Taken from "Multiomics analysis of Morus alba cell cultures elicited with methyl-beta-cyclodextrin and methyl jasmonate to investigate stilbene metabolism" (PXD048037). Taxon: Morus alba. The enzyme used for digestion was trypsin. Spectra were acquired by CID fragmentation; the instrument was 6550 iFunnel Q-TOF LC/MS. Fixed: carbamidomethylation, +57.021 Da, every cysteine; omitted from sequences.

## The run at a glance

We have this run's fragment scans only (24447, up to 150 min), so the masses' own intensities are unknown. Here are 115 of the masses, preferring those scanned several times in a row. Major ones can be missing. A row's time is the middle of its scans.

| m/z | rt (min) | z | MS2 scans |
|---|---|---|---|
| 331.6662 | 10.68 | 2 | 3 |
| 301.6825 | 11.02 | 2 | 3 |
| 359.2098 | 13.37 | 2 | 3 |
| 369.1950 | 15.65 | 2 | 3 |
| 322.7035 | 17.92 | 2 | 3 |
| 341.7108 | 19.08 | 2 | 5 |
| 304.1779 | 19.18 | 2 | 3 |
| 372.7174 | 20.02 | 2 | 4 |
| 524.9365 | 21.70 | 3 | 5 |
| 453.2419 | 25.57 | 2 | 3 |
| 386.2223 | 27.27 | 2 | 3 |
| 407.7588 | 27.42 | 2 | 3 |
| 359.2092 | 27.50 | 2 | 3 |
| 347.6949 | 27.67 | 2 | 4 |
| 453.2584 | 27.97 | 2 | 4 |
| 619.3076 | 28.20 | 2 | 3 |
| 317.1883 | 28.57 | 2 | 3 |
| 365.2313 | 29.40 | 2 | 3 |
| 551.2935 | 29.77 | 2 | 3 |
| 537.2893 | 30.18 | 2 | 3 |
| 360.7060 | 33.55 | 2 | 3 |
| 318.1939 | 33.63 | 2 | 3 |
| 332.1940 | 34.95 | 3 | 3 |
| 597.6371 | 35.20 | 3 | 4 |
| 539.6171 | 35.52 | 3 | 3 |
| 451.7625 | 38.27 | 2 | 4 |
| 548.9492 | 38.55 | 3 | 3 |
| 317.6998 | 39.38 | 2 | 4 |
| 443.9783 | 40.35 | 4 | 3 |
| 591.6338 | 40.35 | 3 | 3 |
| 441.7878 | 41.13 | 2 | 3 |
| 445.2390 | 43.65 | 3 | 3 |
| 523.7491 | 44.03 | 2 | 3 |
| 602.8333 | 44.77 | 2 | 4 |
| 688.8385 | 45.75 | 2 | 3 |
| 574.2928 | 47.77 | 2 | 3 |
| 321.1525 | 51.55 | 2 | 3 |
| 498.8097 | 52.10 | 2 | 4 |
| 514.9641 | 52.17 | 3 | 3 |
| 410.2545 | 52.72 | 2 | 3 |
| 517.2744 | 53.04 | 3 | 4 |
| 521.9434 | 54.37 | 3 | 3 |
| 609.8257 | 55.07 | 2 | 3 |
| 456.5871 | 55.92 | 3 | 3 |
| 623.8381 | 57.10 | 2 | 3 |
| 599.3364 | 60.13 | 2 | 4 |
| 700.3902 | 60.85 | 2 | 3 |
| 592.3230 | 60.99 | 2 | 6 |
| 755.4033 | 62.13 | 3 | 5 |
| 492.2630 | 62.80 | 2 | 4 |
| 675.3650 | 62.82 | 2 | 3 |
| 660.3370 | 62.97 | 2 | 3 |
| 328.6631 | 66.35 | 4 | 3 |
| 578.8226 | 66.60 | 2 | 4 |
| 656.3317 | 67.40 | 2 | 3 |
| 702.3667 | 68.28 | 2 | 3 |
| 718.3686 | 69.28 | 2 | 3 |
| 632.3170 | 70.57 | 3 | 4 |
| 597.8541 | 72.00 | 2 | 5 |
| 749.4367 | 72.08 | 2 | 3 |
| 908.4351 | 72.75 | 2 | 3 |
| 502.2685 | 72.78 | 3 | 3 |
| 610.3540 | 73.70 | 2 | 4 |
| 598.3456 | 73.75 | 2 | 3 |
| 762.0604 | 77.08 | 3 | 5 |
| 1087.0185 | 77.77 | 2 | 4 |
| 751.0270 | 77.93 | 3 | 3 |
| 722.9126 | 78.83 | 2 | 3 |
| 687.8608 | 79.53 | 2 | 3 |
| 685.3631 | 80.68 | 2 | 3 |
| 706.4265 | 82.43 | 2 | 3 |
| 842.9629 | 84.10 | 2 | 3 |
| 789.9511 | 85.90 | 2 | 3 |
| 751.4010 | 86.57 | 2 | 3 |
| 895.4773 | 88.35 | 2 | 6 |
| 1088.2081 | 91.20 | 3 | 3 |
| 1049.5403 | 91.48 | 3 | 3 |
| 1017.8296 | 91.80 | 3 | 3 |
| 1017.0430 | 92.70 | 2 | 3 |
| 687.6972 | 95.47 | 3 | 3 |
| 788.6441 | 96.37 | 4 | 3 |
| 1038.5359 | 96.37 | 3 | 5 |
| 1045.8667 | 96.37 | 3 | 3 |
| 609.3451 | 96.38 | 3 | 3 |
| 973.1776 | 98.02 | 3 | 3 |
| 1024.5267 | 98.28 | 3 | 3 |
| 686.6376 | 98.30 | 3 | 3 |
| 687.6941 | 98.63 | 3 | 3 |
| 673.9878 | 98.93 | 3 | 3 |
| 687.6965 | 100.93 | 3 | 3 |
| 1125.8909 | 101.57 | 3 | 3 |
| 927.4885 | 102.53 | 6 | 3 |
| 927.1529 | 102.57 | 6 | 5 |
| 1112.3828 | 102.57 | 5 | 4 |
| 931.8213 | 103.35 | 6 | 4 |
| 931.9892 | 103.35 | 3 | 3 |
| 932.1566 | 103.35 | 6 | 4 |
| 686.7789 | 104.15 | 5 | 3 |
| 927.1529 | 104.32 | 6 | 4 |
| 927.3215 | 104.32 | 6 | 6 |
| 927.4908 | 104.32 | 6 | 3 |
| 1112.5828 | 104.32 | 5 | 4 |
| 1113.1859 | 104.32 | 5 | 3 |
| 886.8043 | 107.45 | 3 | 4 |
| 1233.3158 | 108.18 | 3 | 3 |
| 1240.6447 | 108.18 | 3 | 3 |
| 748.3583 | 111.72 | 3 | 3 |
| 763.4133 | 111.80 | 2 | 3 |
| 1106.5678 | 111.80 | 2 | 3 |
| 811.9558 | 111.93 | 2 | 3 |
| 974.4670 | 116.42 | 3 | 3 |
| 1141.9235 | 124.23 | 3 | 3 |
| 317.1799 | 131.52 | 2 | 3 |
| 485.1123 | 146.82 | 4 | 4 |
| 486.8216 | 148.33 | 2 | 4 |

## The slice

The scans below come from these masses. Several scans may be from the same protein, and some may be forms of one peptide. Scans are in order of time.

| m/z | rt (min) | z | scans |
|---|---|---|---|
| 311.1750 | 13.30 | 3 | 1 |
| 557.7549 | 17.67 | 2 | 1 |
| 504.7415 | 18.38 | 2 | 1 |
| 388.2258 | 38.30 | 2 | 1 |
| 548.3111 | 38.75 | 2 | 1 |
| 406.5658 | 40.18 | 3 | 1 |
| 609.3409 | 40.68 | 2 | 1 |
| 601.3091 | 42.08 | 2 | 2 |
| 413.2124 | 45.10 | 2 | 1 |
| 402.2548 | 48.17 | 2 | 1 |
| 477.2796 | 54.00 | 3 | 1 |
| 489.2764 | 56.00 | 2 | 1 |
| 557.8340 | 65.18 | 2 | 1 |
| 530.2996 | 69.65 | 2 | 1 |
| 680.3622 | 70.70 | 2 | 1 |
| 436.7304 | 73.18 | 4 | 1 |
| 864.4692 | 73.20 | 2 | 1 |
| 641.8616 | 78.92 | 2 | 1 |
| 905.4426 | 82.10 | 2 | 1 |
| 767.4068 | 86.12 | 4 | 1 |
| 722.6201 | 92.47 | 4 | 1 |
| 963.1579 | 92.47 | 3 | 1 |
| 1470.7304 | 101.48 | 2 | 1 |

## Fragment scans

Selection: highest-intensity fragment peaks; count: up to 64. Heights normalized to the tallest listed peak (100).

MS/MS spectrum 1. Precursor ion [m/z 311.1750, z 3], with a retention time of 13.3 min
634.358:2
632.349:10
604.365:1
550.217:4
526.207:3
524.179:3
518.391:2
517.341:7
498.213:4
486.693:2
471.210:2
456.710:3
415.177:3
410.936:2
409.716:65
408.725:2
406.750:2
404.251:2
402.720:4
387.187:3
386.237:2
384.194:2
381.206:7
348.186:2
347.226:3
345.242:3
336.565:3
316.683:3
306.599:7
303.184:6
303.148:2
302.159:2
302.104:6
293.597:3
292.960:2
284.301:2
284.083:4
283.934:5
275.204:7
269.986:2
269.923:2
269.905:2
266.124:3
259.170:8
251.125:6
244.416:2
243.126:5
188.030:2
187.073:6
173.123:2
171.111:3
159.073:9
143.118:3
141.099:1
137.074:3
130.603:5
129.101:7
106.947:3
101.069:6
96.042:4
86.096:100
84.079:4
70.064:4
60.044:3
Suggested sequence: LGEDIEKK
Certainty: 99%
From: 3-oxoacyl-[acyl-carrier-protein] reductase (L484_006908, W9RYU2, Morus notabilis)
Annotation:
y2	275.20
y3	404.25
y4	517.34
y4 2+	259.17
y5	632.35
y5 2+	316.68
y6 2+	381.21
y7 2+	409.72
b2	171.11
b4	415.18
y1-H2O	129.10
y3-H2O	386.24
b7-H2O 2+	384.19
a2	143.12
a4	387.19
imm. K-NH3	84.08
imm. L/I	86.10

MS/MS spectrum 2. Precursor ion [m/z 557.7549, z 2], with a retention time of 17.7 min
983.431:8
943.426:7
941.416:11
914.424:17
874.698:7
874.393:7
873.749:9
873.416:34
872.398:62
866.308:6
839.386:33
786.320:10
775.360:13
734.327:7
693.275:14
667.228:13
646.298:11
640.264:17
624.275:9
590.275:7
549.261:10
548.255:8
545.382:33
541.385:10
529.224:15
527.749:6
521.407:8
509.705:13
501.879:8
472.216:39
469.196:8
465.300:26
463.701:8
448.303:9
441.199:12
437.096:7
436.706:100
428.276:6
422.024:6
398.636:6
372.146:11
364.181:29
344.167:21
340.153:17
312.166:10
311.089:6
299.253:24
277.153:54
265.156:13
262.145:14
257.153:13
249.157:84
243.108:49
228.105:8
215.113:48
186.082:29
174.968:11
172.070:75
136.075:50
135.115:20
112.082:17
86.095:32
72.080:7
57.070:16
Suggested sequence: GGGAPEGNWRN
Certainty: 98%
From: Glycine-rich RNA-binding protein 7 (L484_018550, W9QGZ6, Morus notabilis)
Annotation:
y5	646.30
y6	775.36
y7	872.40
y7 2+	436.71
y8	943.43
y8 2+	472.22
b3	172.07
b4	243.11
b5	340.15
b6	469.20
b8	640.26
y8-NH3 2+	463.70
y9-NH3	983.43
a4	215.11
a5	312.17

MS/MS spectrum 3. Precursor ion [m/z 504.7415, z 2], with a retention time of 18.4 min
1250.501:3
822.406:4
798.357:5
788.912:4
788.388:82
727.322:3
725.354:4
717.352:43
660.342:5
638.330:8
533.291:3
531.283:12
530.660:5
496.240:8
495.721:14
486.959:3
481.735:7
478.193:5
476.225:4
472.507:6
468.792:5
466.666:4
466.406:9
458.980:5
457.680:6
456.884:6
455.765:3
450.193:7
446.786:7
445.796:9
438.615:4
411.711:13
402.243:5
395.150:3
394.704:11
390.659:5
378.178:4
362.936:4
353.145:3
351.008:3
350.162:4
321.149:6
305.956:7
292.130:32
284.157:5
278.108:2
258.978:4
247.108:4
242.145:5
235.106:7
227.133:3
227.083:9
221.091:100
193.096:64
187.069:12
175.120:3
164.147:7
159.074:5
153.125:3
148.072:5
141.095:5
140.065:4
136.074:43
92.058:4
Suggested sequence: GYAGEENIR
Certainty: 99%
From: Malate dehydrogenase (L484_018688, W9S9W9, Morus notabilis)
Annotation:
y1	175.12
y3	402.24
y4	531.28
y5	660.34
y6	717.35
y7	788.39
y7 2+	394.70
y8 2+	476.23
b2	221.09
b3	292.13
b5	478.19
a2	193.10
internal-GE	187.07
internal-YA	235.11
imm. Y	136.07

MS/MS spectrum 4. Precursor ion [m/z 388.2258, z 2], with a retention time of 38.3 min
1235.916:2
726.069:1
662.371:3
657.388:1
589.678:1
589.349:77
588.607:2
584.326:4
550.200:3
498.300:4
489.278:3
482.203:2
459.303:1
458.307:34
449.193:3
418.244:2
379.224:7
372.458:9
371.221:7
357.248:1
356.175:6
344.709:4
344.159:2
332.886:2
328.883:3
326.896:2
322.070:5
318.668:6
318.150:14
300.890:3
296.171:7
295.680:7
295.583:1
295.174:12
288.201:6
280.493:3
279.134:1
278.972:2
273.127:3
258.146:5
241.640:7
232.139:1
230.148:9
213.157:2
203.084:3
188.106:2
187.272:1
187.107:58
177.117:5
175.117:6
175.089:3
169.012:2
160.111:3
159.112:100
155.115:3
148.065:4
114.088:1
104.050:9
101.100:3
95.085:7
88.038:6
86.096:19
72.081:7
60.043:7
Suggested sequence: SVMAVIR
Certainty: 85%
Next best: something unlisted (confidence 15%)
From: Protein ROOT HAIR DEFECTIVE 3 homolog (L484_005098, W9S4A8, Morus notabilis)
Annotation:
y1	175.12
y2	288.20
y4	458.31
y5	589.35
y5 2+	295.17
y6 2+	344.71
b2	187.11
b3	318.15
a1	60.04
a2	159.11
p-H2O 2+	379.22
internal-MA-CO	175.09
internal-MA	203.08
internal-VI	213.16
imm. V	72.08
imm. L/I	86.10
imm. M	104.05

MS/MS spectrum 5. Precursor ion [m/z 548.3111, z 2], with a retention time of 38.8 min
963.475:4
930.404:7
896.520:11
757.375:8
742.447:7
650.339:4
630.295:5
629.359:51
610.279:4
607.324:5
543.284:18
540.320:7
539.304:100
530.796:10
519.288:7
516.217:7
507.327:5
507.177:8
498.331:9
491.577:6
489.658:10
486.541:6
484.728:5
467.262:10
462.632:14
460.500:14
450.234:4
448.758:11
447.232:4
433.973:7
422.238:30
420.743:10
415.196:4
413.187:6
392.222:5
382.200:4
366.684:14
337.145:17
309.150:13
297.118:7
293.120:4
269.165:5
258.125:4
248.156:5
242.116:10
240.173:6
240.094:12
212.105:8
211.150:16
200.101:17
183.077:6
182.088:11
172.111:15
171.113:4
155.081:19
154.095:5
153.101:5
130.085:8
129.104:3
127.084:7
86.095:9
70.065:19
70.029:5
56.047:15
Suggested sequence: QAGPIPGINTK
Certainty: 90%
From: Lactoylglutathione lyase (L484_018049, W9R364, Morus notabilis)
Annotation:
y2	248.16
y6	629.36
y7	742.45
y9	896.52
y9 2+	448.76
b2	200.10
b5	467.26
y1-NH3	130.09
b2-NH3	183.08
b3-NH3	240.09
b4-NH3	337.15
b5-NH3	450.23
a2	172.11
p-H2O 2+	539.30
internal-GP	155.08
internal-GI	171.11
imm. P	70.07
imm. L/I	86.10

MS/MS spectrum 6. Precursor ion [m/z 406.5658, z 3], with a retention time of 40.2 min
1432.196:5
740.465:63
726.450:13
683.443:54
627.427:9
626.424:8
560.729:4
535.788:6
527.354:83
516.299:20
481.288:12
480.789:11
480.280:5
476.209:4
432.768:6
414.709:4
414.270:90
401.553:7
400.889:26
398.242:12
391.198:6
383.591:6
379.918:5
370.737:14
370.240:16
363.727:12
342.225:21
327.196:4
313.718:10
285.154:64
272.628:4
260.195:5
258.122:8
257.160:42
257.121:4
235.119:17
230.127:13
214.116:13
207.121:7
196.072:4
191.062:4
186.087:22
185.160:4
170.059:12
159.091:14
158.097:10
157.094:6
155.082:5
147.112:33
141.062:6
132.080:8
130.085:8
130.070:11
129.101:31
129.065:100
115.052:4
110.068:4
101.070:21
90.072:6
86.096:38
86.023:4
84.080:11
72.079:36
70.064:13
Suggested sequence: WANYLRPGIK
Certainty: 99%
From: Transcription factor (L484_006477, W9QTW6, Morus notabilis)
Annotation:
y1	147.11
y2	260.20
y4	414.27
y6	683.44
y6 2+	342.23
y8 2+	480.79
y9 2+	516.30
b2	258.12
y1-H2O	129.10
y1-NH3	130.09
a2	230.13
p-NH3 3+	400.89
internal-NYL	391.20
imm. P	70.06
imm. K-NH3	84.08
imm. L/I	86.10
imm. W	159.09
y8 2+ iso1	481.29

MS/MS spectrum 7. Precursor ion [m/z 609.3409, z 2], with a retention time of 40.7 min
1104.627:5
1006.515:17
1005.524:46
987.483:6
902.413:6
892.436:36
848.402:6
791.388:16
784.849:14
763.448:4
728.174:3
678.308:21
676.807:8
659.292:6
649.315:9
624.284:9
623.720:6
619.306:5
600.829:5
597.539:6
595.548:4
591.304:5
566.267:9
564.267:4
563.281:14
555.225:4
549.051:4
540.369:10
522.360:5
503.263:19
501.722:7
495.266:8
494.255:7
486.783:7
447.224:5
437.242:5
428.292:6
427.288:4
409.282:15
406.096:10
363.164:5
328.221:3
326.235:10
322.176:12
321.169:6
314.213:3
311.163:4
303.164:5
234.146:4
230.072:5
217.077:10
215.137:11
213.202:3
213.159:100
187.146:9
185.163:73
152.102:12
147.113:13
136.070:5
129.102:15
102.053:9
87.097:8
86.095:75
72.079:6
Suggested sequence: IVLTIDNQSSK
Certainty: 99%
From: Patellin-3 (L484_008304, W9RNQ0, Morus notabilis)
Annotation:
y1	147.11
y2	234.15
y5	563.28
y6	678.31
y7	791.39
y8	892.44
y9	1005.52
y9 2+	503.26
b2	213.16
b4	427.29
b5	540.37
y1-H2O	129.10
y3-H2O	303.16
y9-H2O 2+	494.26
b4-H2O	409.28
b5-H2O	522.36
a2	185.16
p-NH3 2+	600.83
internal-LT-CO	187.15
internal-LT	215.14
internal-LTI	328.22
imm. V	72.08
imm. L/I	86.10
imm. L/I iso1	87.10

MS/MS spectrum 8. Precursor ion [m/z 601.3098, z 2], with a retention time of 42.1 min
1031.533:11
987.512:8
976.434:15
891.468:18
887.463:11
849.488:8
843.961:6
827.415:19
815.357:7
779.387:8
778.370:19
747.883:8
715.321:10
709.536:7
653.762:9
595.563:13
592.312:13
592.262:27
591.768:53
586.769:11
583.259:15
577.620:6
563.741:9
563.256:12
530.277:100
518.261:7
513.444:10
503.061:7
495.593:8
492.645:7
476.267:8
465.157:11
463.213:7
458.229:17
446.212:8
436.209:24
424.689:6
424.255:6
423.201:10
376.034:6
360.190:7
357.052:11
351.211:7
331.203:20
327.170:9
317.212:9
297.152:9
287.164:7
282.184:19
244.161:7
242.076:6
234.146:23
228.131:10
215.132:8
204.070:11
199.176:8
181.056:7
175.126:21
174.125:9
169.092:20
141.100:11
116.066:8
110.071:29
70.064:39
Suggested sequence: AAPALAACIESK
Certainty: 90%
From: WPP domain-containing protein (L484_001000, W9RR90, Morus notabilis)
Annotation:
y2	234.15
y4	476.27
y7	778.37
y8	891.47
y10 2+	530.28
b5	424.26
p-H2O 2+	592.31
imm. P	70.06

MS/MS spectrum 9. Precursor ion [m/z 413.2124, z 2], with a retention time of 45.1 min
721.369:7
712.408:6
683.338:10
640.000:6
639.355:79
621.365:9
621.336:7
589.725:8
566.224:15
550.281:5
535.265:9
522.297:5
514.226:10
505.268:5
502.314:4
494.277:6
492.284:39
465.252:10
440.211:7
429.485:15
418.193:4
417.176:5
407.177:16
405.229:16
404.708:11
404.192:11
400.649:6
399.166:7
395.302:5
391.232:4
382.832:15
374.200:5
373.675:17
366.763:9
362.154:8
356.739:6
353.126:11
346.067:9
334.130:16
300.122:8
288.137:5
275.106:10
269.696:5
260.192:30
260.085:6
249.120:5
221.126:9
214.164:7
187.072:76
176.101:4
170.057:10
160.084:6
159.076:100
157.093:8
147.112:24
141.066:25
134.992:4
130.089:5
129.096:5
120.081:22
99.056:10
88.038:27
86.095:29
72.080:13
Suggested sequence: DAFTMIK
Certainty: 95%
From: Patellin-3 (L484_008304, W9RNQ0, Morus notabilis)
Annotation:
y1	147.11
y2	260.19
y3	391.23
y4	492.28
y5	639.36
b2	187.07
b5	566.22
y5-H2O	621.34
b4-H2O	417.18
a1	88.04
a2	159.08
internal-FT-CO	221.13
internal-FT	249.12
imm. L/I	86.10
imm. F	120.08

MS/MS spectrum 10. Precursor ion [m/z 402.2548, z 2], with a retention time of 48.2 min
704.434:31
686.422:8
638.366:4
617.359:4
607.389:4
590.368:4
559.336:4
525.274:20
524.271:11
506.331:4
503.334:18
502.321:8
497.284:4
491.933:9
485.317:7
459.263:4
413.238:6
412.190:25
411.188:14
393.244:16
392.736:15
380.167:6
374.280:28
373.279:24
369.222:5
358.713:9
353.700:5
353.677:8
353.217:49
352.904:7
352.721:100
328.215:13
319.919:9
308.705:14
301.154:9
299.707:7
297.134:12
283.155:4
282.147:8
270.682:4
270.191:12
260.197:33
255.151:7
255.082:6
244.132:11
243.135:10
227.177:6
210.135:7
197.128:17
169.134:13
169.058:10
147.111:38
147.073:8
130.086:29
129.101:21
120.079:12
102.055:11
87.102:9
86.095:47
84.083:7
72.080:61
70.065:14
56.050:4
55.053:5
Suggested sequence: VPTIFVK
Certainty: 95%
From: 5'-methylthioadenosine/S-adenosylhomocysteine nucleosidase 2 (L484_003229, W9R224, Morus notabilis)
Annotation:
y1	147.11
y3	393.24
y4	506.33
y5	607.39
y6	704.43
y6 2+	352.72
b2	197.13
y1-H2O	129.10
y1-NH3	130.09
y6-H2O	686.42
a2	169.13
internal-PTIF	459.26
imm. P	70.07
imm. V	72.08
imm. L/I	86.10
imm. F	120.08

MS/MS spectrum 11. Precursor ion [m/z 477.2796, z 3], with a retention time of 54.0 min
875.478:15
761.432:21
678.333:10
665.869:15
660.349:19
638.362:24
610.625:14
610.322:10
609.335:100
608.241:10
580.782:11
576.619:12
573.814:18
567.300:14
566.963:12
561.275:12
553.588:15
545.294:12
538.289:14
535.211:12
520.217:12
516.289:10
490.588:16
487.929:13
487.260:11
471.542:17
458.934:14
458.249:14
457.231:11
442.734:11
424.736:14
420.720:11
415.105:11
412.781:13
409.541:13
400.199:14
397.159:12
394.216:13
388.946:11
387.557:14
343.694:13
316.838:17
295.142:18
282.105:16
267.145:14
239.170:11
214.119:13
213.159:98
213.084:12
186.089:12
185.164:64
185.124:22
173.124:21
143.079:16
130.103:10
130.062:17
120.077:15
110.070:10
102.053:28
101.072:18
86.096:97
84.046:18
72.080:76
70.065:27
Suggested sequence: VIAASLNPVDFKR
Certainty: 98%
From: Quinone oxidoreductase-like protein (L484_020496, W9S0J5, Morus notabilis)
Annotation:
y6	761.43
y7	875.48
y9 2+	538.29
y10 2+	573.81
y11 2+	609.34
y12 2+	665.87
b2	213.16
a2	185.16
imm. P	70.07
imm. V	72.08
imm. L/I	86.10

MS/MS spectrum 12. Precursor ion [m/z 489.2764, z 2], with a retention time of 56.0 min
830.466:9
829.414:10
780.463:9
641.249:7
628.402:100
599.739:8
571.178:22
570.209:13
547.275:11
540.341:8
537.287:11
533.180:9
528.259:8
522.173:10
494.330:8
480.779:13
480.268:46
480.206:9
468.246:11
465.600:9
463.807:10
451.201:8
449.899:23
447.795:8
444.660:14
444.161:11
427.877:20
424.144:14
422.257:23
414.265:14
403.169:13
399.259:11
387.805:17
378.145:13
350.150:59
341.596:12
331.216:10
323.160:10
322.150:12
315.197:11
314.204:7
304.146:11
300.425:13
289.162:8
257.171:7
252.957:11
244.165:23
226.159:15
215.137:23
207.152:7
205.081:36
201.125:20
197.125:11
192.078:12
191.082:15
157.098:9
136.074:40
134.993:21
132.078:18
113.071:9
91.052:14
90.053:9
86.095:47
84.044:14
Suggested sequence: YWTLVAPK
Certainty: 98%
From: Beta-galactosidase (L484_008787, W9SXA5, Morus notabilis)
Annotation:
y2	244.17
y3	315.20
y4	414.27
y6	628.40
b2	350.15
b3	451.20
a2	322.15
p-H2O 2+	480.27
internal-TLV	314.20
imm. L/I	86.10
imm. Y	136.07

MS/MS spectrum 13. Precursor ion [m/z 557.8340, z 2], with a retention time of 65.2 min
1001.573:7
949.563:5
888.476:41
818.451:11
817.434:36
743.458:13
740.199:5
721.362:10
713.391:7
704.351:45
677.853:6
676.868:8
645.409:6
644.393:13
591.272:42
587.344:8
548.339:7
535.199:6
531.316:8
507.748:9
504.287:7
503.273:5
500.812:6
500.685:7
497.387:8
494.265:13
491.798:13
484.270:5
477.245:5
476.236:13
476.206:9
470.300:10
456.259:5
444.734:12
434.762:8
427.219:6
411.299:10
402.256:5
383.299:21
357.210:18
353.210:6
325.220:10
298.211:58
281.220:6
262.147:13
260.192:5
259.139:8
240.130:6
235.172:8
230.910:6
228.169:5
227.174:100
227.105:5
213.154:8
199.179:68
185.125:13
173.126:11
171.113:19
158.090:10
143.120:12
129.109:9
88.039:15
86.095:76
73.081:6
Suggested sequence: LLALIDDVSR
Certainty: 90%
From: EIF3F/CSN6-like C-terminal domain-containing protein (L484_026378, W9QY95, Morus notabilis)
Annotation:
y2	262.15
y5	591.27
y6	704.35
y7	817.43
y8	888.48
y8 2+	444.73
y9	1001.57
b2	227.17
b3	298.21
b4	411.30
y1-NH3	158.09
a2	199.18
a4	383.30
imm. L/I	86.10
imm. D	88.04

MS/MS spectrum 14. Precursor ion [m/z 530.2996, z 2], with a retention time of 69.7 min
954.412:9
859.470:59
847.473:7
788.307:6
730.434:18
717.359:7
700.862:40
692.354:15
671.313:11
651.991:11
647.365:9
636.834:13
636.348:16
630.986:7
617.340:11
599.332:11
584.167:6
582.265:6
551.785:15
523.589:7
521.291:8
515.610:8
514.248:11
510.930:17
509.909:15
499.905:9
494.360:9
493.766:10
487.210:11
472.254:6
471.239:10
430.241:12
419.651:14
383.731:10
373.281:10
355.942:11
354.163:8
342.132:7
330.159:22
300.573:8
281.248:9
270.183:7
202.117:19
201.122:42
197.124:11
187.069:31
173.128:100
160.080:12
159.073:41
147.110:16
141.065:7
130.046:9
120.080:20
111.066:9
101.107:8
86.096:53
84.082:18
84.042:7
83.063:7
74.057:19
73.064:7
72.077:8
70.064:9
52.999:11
Suggested sequence: SIELEDLIK
Certainty: 95%
From: Uncharacterized protein (L484_009331, W9R374, Morus notabilis)
Annotation:
y1	147.11
y3	373.28
y5	617.34
y6	730.43
y7	859.47
y7 2+	430.24
b2	201.12
b3	330.16
y5-H2O	599.33
a2	173.13
p-H2O 2+	521.29
internal-LEDL	471.24
imm. L/I	86.10
imm. K	101.11

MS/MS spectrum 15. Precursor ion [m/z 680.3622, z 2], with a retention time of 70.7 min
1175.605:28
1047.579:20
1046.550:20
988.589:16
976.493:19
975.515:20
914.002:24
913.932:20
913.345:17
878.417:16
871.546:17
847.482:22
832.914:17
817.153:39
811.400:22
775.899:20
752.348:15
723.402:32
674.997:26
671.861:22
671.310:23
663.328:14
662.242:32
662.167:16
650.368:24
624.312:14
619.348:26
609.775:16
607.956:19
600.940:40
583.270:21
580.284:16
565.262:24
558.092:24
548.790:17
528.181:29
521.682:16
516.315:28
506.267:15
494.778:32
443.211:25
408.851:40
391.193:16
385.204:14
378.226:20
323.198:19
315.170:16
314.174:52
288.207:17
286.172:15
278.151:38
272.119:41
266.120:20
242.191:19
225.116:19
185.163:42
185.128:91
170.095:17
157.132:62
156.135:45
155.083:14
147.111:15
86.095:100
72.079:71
Suggested sequence: LAEAENLLEVMK
Certainty: 99%
From: Uncharacterized protein (L484_009331, W9R374, Morus notabilis)
Annotation:
y1	147.11
y2	278.15
y4	506.27
y5	619.35
y8	975.52
y9	1046.55
y10	1175.61
b2	185.13
b3	314.17
b4	385.20
a2	157.13
a3	286.17
p-NH3 2+	671.86
imm. V	72.08
imm. L/I	86.10

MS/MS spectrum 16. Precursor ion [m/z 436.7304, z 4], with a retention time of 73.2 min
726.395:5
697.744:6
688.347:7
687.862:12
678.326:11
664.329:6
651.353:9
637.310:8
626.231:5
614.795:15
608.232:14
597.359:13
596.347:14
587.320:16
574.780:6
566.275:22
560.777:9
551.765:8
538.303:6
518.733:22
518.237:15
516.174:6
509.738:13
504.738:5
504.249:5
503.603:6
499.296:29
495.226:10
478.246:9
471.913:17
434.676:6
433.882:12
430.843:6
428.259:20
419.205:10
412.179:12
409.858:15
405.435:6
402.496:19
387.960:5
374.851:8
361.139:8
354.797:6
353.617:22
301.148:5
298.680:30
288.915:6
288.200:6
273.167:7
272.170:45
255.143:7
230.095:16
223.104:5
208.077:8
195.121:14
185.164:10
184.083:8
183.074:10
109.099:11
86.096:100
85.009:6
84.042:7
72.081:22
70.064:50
Suggested sequence: EALEGADVVIIPAGVPR and a calcium ion in place of two protons (+37.947 Da), position not fixed by the fragments
Certainty: 40%
Next best: something unlisted (confidence 60%)
From: Malate dehydrogenase (L484_018688, W9S9W9, Morus notabilis), if the peptide is right
Annotation:
y2	272.17
y4	428.26
y5	499.30
y6	596.35
y6 2+	298.68
y11 2+	587.32
y13 2+	651.35
y2-NH3	255.14
b2-H2O	183.07
imm. P	70.06
imm. V	72.08
imm. L/I	86.10

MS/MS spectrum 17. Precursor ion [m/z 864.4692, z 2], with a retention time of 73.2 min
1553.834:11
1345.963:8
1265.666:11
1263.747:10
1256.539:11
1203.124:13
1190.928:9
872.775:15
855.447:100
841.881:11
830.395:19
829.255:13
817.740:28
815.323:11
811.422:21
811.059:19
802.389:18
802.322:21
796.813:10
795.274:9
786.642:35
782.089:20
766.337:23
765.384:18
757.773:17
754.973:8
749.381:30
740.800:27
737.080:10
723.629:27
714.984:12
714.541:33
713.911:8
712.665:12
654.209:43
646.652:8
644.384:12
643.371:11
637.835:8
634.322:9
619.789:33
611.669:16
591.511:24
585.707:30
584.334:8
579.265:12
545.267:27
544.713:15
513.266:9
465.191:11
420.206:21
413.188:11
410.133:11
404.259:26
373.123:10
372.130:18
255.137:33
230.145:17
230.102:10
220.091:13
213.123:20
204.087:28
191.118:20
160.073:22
Suggested sequence: unidentified

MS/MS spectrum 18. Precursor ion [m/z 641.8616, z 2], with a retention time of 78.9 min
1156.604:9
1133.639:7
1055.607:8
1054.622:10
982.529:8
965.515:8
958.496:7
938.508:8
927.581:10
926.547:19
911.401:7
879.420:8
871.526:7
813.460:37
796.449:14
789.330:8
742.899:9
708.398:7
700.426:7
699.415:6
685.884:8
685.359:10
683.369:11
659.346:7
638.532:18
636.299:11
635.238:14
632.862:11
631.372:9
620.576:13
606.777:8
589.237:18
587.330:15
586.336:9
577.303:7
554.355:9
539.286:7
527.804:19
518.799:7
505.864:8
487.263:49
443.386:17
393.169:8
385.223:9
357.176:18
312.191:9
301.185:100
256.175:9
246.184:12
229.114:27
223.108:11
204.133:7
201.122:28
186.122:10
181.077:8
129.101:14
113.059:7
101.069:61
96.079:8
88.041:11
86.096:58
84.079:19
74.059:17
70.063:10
Suggested sequence: DLQINLVWPGK
Certainty: 99%
From: 5'-methylthioadenosine/S-adenosylhomocysteine nucleosidase 2 (L484_003229, W9R224, Morus notabilis)
Annotation:
y2	204.13
y3	301.19
y4	487.26
y5	586.34
y6	699.42
y7	813.46
y8	926.55
y9 2+	527.80
b2	229.11
b3	357.18
b7	796.45
b8	982.53
y1-H2O	129.10
y2-H2O	186.12
b8-NH3	965.52
a1	88.04
a2	201.12
p-H2O 2+	632.86
imm. P	70.06
imm. L/I	86.10
imm. Q	101.07

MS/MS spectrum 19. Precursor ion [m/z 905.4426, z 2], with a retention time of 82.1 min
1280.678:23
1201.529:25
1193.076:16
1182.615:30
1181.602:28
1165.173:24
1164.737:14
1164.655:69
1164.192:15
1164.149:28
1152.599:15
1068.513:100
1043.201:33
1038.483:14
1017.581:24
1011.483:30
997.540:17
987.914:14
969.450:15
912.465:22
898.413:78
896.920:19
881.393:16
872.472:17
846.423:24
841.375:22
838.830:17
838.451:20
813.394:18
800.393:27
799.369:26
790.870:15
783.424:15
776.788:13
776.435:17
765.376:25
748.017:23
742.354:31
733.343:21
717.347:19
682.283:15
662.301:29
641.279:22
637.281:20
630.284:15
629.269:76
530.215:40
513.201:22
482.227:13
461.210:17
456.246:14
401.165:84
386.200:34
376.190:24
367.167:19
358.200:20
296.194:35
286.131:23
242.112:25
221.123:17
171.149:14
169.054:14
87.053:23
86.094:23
Suggested sequence: N[Deamidated]GVEEVLGLGSLSDYEK
Certainty: 85%
Next best: something unlisted (confidence 15%)
From: Malate dehydrogenase (L484_018688, W9S9W9, Morus notabilis)
Annotation:
y5	641.28
y8	898.41
y9	1011.48
y10	1068.51
y11	1181.60
y12	1280.68
b4	401.17
b5	530.22
b6	629.27
b7	742.35
b8	799.37
b9	912.47
y8-NH3	881.39
b12-NH3	1152.60
p-NH3 2+	896.92
imm. L/I	86.09
y11 iso1	1182.62

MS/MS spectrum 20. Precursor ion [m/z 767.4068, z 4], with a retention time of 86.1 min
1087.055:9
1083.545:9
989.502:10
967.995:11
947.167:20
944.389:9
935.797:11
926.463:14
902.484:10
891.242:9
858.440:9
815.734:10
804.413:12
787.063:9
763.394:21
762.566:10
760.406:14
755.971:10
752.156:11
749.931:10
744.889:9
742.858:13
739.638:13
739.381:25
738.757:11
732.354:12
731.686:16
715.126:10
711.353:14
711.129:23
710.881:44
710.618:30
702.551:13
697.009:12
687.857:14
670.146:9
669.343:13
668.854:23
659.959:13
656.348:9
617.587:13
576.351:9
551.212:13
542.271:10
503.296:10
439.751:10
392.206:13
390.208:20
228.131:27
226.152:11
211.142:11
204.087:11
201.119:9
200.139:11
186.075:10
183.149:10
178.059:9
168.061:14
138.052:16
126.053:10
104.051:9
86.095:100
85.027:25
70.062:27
Suggested sequence: LNPLVSHLSLYDIAATPGVAADVSHINTR with a sodium ion in place of a proton (+21.982 Da) (unlocalised)
Certainty: 35%
Next best: something unlisted (confidence 65%)
From: Malate dehydrogenase (L484_018688, W9S9W9, Morus notabilis), if the peptide is right
Annotation:
y3	390.21
y4	503.30
y10	1083.55
y10 2+	542.27
y13 2+	668.85
y27 3+	947.17
y27 4+	710.62
b2	228.13
b12 2+	687.86
a2	200.14
imm. P	70.06
imm. L/I	86.10

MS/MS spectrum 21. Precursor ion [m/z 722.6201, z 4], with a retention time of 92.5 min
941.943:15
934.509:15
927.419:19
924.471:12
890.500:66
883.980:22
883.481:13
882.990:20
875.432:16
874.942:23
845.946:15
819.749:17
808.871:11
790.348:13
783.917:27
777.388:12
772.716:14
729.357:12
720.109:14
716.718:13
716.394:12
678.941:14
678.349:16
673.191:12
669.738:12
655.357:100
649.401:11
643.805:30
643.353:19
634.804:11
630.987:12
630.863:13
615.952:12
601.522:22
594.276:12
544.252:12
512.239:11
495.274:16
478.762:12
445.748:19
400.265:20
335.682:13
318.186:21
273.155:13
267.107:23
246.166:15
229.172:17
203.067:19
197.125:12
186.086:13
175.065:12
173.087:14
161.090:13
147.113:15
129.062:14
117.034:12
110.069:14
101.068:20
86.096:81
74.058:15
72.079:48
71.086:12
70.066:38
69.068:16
Suggested sequence: YCPHALVNMISNPVNSTVPIASEVFK
Certainty: 60%
Next best: something unlisted (confidence 40%)
From: Malate dehydrogenase (L484_018688, W9S9W9, Morus notabilis), if the peptide is right
Annotation:
y1	147.11
y3 2+	197.13
y8	890.50
y8 2+	445.75
b11 2+	643.81
b11-H2O 2+	634.80
imm. P	70.07
imm. V	72.08
imm. L/I	86.10
imm. H	110.07

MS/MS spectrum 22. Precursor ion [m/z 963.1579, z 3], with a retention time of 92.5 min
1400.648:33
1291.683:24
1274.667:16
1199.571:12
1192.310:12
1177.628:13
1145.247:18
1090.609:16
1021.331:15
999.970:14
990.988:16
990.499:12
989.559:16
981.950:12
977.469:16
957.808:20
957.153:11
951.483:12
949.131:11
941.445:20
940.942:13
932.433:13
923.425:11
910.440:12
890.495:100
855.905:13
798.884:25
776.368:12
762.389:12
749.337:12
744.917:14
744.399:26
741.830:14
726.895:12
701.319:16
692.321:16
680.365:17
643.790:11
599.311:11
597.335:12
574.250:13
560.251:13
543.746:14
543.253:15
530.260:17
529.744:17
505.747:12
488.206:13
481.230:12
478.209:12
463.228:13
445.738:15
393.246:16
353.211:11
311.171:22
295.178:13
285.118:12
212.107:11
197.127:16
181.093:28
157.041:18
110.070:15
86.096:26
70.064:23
Suggested sequence: YCPHALVNMISNPVNSTVPIASEVFK
Certainty: 90%
From: Malate dehydrogenase (L484_018688, W9S9W9, Morus notabilis)
Annotation:
y3	393.25
y3 2+	197.13
y6	680.37
y8	890.50
y9	989.56
y10	1090.61
y11	1177.63
y12	1291.68
y14 2+	744.40
b9 2+	543.75
b10	1199.57
b12	1400.65
b14 2+	798.88
b15 2+	855.91
y12-NH3	1274.67
b12-NH3 2+	692.32
b17-H2O 2+	940.94
b17-NH3 2+	941.45
p-H2O 3+	957.15
internal-NPV	311.17
imm. P	70.06
imm. L/I	86.10
imm. H	110.07

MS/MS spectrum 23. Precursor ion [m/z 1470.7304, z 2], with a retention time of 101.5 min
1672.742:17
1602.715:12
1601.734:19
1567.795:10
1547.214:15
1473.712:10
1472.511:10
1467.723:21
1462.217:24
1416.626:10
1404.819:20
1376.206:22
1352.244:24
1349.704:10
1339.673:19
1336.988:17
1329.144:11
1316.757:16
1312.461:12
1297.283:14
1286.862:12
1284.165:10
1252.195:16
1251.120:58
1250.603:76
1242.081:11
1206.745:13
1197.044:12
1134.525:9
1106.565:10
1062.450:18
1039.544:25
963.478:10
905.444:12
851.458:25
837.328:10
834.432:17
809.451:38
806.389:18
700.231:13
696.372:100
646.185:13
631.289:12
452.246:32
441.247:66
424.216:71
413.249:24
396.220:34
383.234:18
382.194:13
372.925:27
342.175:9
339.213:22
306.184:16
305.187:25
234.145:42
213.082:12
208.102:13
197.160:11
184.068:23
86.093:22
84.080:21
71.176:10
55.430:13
Suggested sequence: GLNGVPDVVECSFVQSNVTELPFFASK
Certainty: 90%
From: Malate dehydrogenase (L484_018688, W9S9W9, Morus notabilis)
Annotation:
y2	234.15
y3	305.19
y4	452.25
y6	696.37
y7	809.45
y9	1039.54
y12	1339.67
y13	1467.72
y22 2+	1250.60
b4	342.18
b5	441.25
b9	851.46
b14	1473.71
b15	1601.73
y22-NH3 2+	1242.08
b5-NH3	424.22
b9-NH3	834.43
b10-NH3	963.48
a5	413.25
p-NH3 2+	1462.22
imm. K-NH3	84.08
imm. L/I	86.09

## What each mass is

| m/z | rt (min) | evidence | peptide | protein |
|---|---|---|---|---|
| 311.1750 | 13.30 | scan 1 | LGEDIEKK | 3-oxoacyl-[acyl-carrier-protein] reductase (W9RYU2) |
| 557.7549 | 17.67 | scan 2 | GGGAPEGNWRN | Glycine-rich RNA-binding protein 7 (W9QGZ6) |
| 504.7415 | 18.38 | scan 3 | GYAGEENIR | Malate dehydrogenase (W9S9W9) |
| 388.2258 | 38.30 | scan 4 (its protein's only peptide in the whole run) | SVMAVIR | Protein ROOT HAIR DEFECTIVE 3 homolog (W9S4A8) (rests on one peptide) |
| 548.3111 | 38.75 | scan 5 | QAGPIPGINTK | Lactoylglutathione lyase (W9R364) |
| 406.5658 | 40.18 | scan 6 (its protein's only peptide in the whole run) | WANYLRPGIK | Transcription factor (W9QTW6) (rests on one peptide) |
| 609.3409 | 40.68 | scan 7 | IVLTIDNQSSK | Patellin-3 (W9RNQ0) |
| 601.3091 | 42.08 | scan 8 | AAPALAACIESK | WPP domain-containing protein (W9RR90) |
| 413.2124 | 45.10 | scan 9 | DAFTMIK | Patellin-3 (W9RNQ0) |
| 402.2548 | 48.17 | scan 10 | VPTIFVK | 5'-methylthioadenosine/S-adenosylhomocysteine nucleosidase 2 (W9R224) |
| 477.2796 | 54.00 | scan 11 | VIAASLNPVDFKR | Quinone oxidoreductase-like protein (W9S0J5) |
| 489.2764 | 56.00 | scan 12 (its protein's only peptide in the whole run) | YWTLVAPK | Beta-galactosidase (W9SXA5) (rests on one peptide) |
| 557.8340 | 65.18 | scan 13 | LLALIDDVSR | EIF3F/CSN6-like C-terminal domain-containing protein (W9QY95) |
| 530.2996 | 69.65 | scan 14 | SIELEDLIK | Uncharacterized protein (W9R374) |
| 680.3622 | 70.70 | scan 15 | LAEAENLLEVMK | Uncharacterized protein (W9R374) |
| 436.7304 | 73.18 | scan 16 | EALEGADVVIIPAGVPR with a calcium ion in place of two protons (+37.947 Da) (unlocalised) (only a guess) | Malate dehydrogenase (W9S9W9), if the peptide is right |
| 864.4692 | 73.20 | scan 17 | not assigned | - |
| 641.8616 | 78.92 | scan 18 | DLQINLVWPGK | 5'-methylthioadenosine/S-adenosylhomocysteine nucleosidase 2 (W9R224) |
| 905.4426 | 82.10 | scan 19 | N[Deamidated]GVEEVLGLGSLSDYEK | Malate dehydrogenase (W9S9W9) |
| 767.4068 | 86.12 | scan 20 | LNPLVSHLSLYDIAATPGVAADVSHINTR and a sodium ion in place of a proton (+21.982 Da), position not fixed by the fragments (only a guess) | Malate dehydrogenase (W9S9W9), if the peptide is right |
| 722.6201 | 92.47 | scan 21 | YCPHALVNMISNPVNSTVPIASEVFK (uncertain) | Malate dehydrogenase (W9S9W9), if the peptide is right |
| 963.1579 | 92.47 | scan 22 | YCPHALVNMISNPVNSTVPIASEVFK | Malate dehydrogenase (W9S9W9) |
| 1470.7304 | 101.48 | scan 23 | GLNGVPDVVECSFVQSNVTELPFFASK | Malate dehydrogenase (W9S9W9) |

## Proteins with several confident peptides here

- Scans 3, 19, 22 and 23: 4 peptides of Malate dehydrogenase (L484_018688, W9S9W9, Morus notabilis). These scans cover residues 91-99, 143-168, 277-303 and 309-325 of its 349 residues. Scans 16, 20 and 21 may belong here too.
- Scans 7 and 9: 2 peptides of Patellin-3 (L484_008304, W9RNQ0, Morus notabilis). These scans cover residues 326-332 and 610-620 of its 635 residues.
- Scans 10 and 18: 2 peptides of 5'-methylthioadenosine/S-adenosylhomocysteine nucleosidase 2 (L484_003229, W9R224, Morus notabilis). These scans cover residues 70-80 and 214-220 of its 266 residues.
- Scans 14 and 15: 2 peptides of Uncharacterized protein (L484_009331, W9R374, Morus notabilis). These scans cover residues 613-621 and 732-743 of its 1381 residues.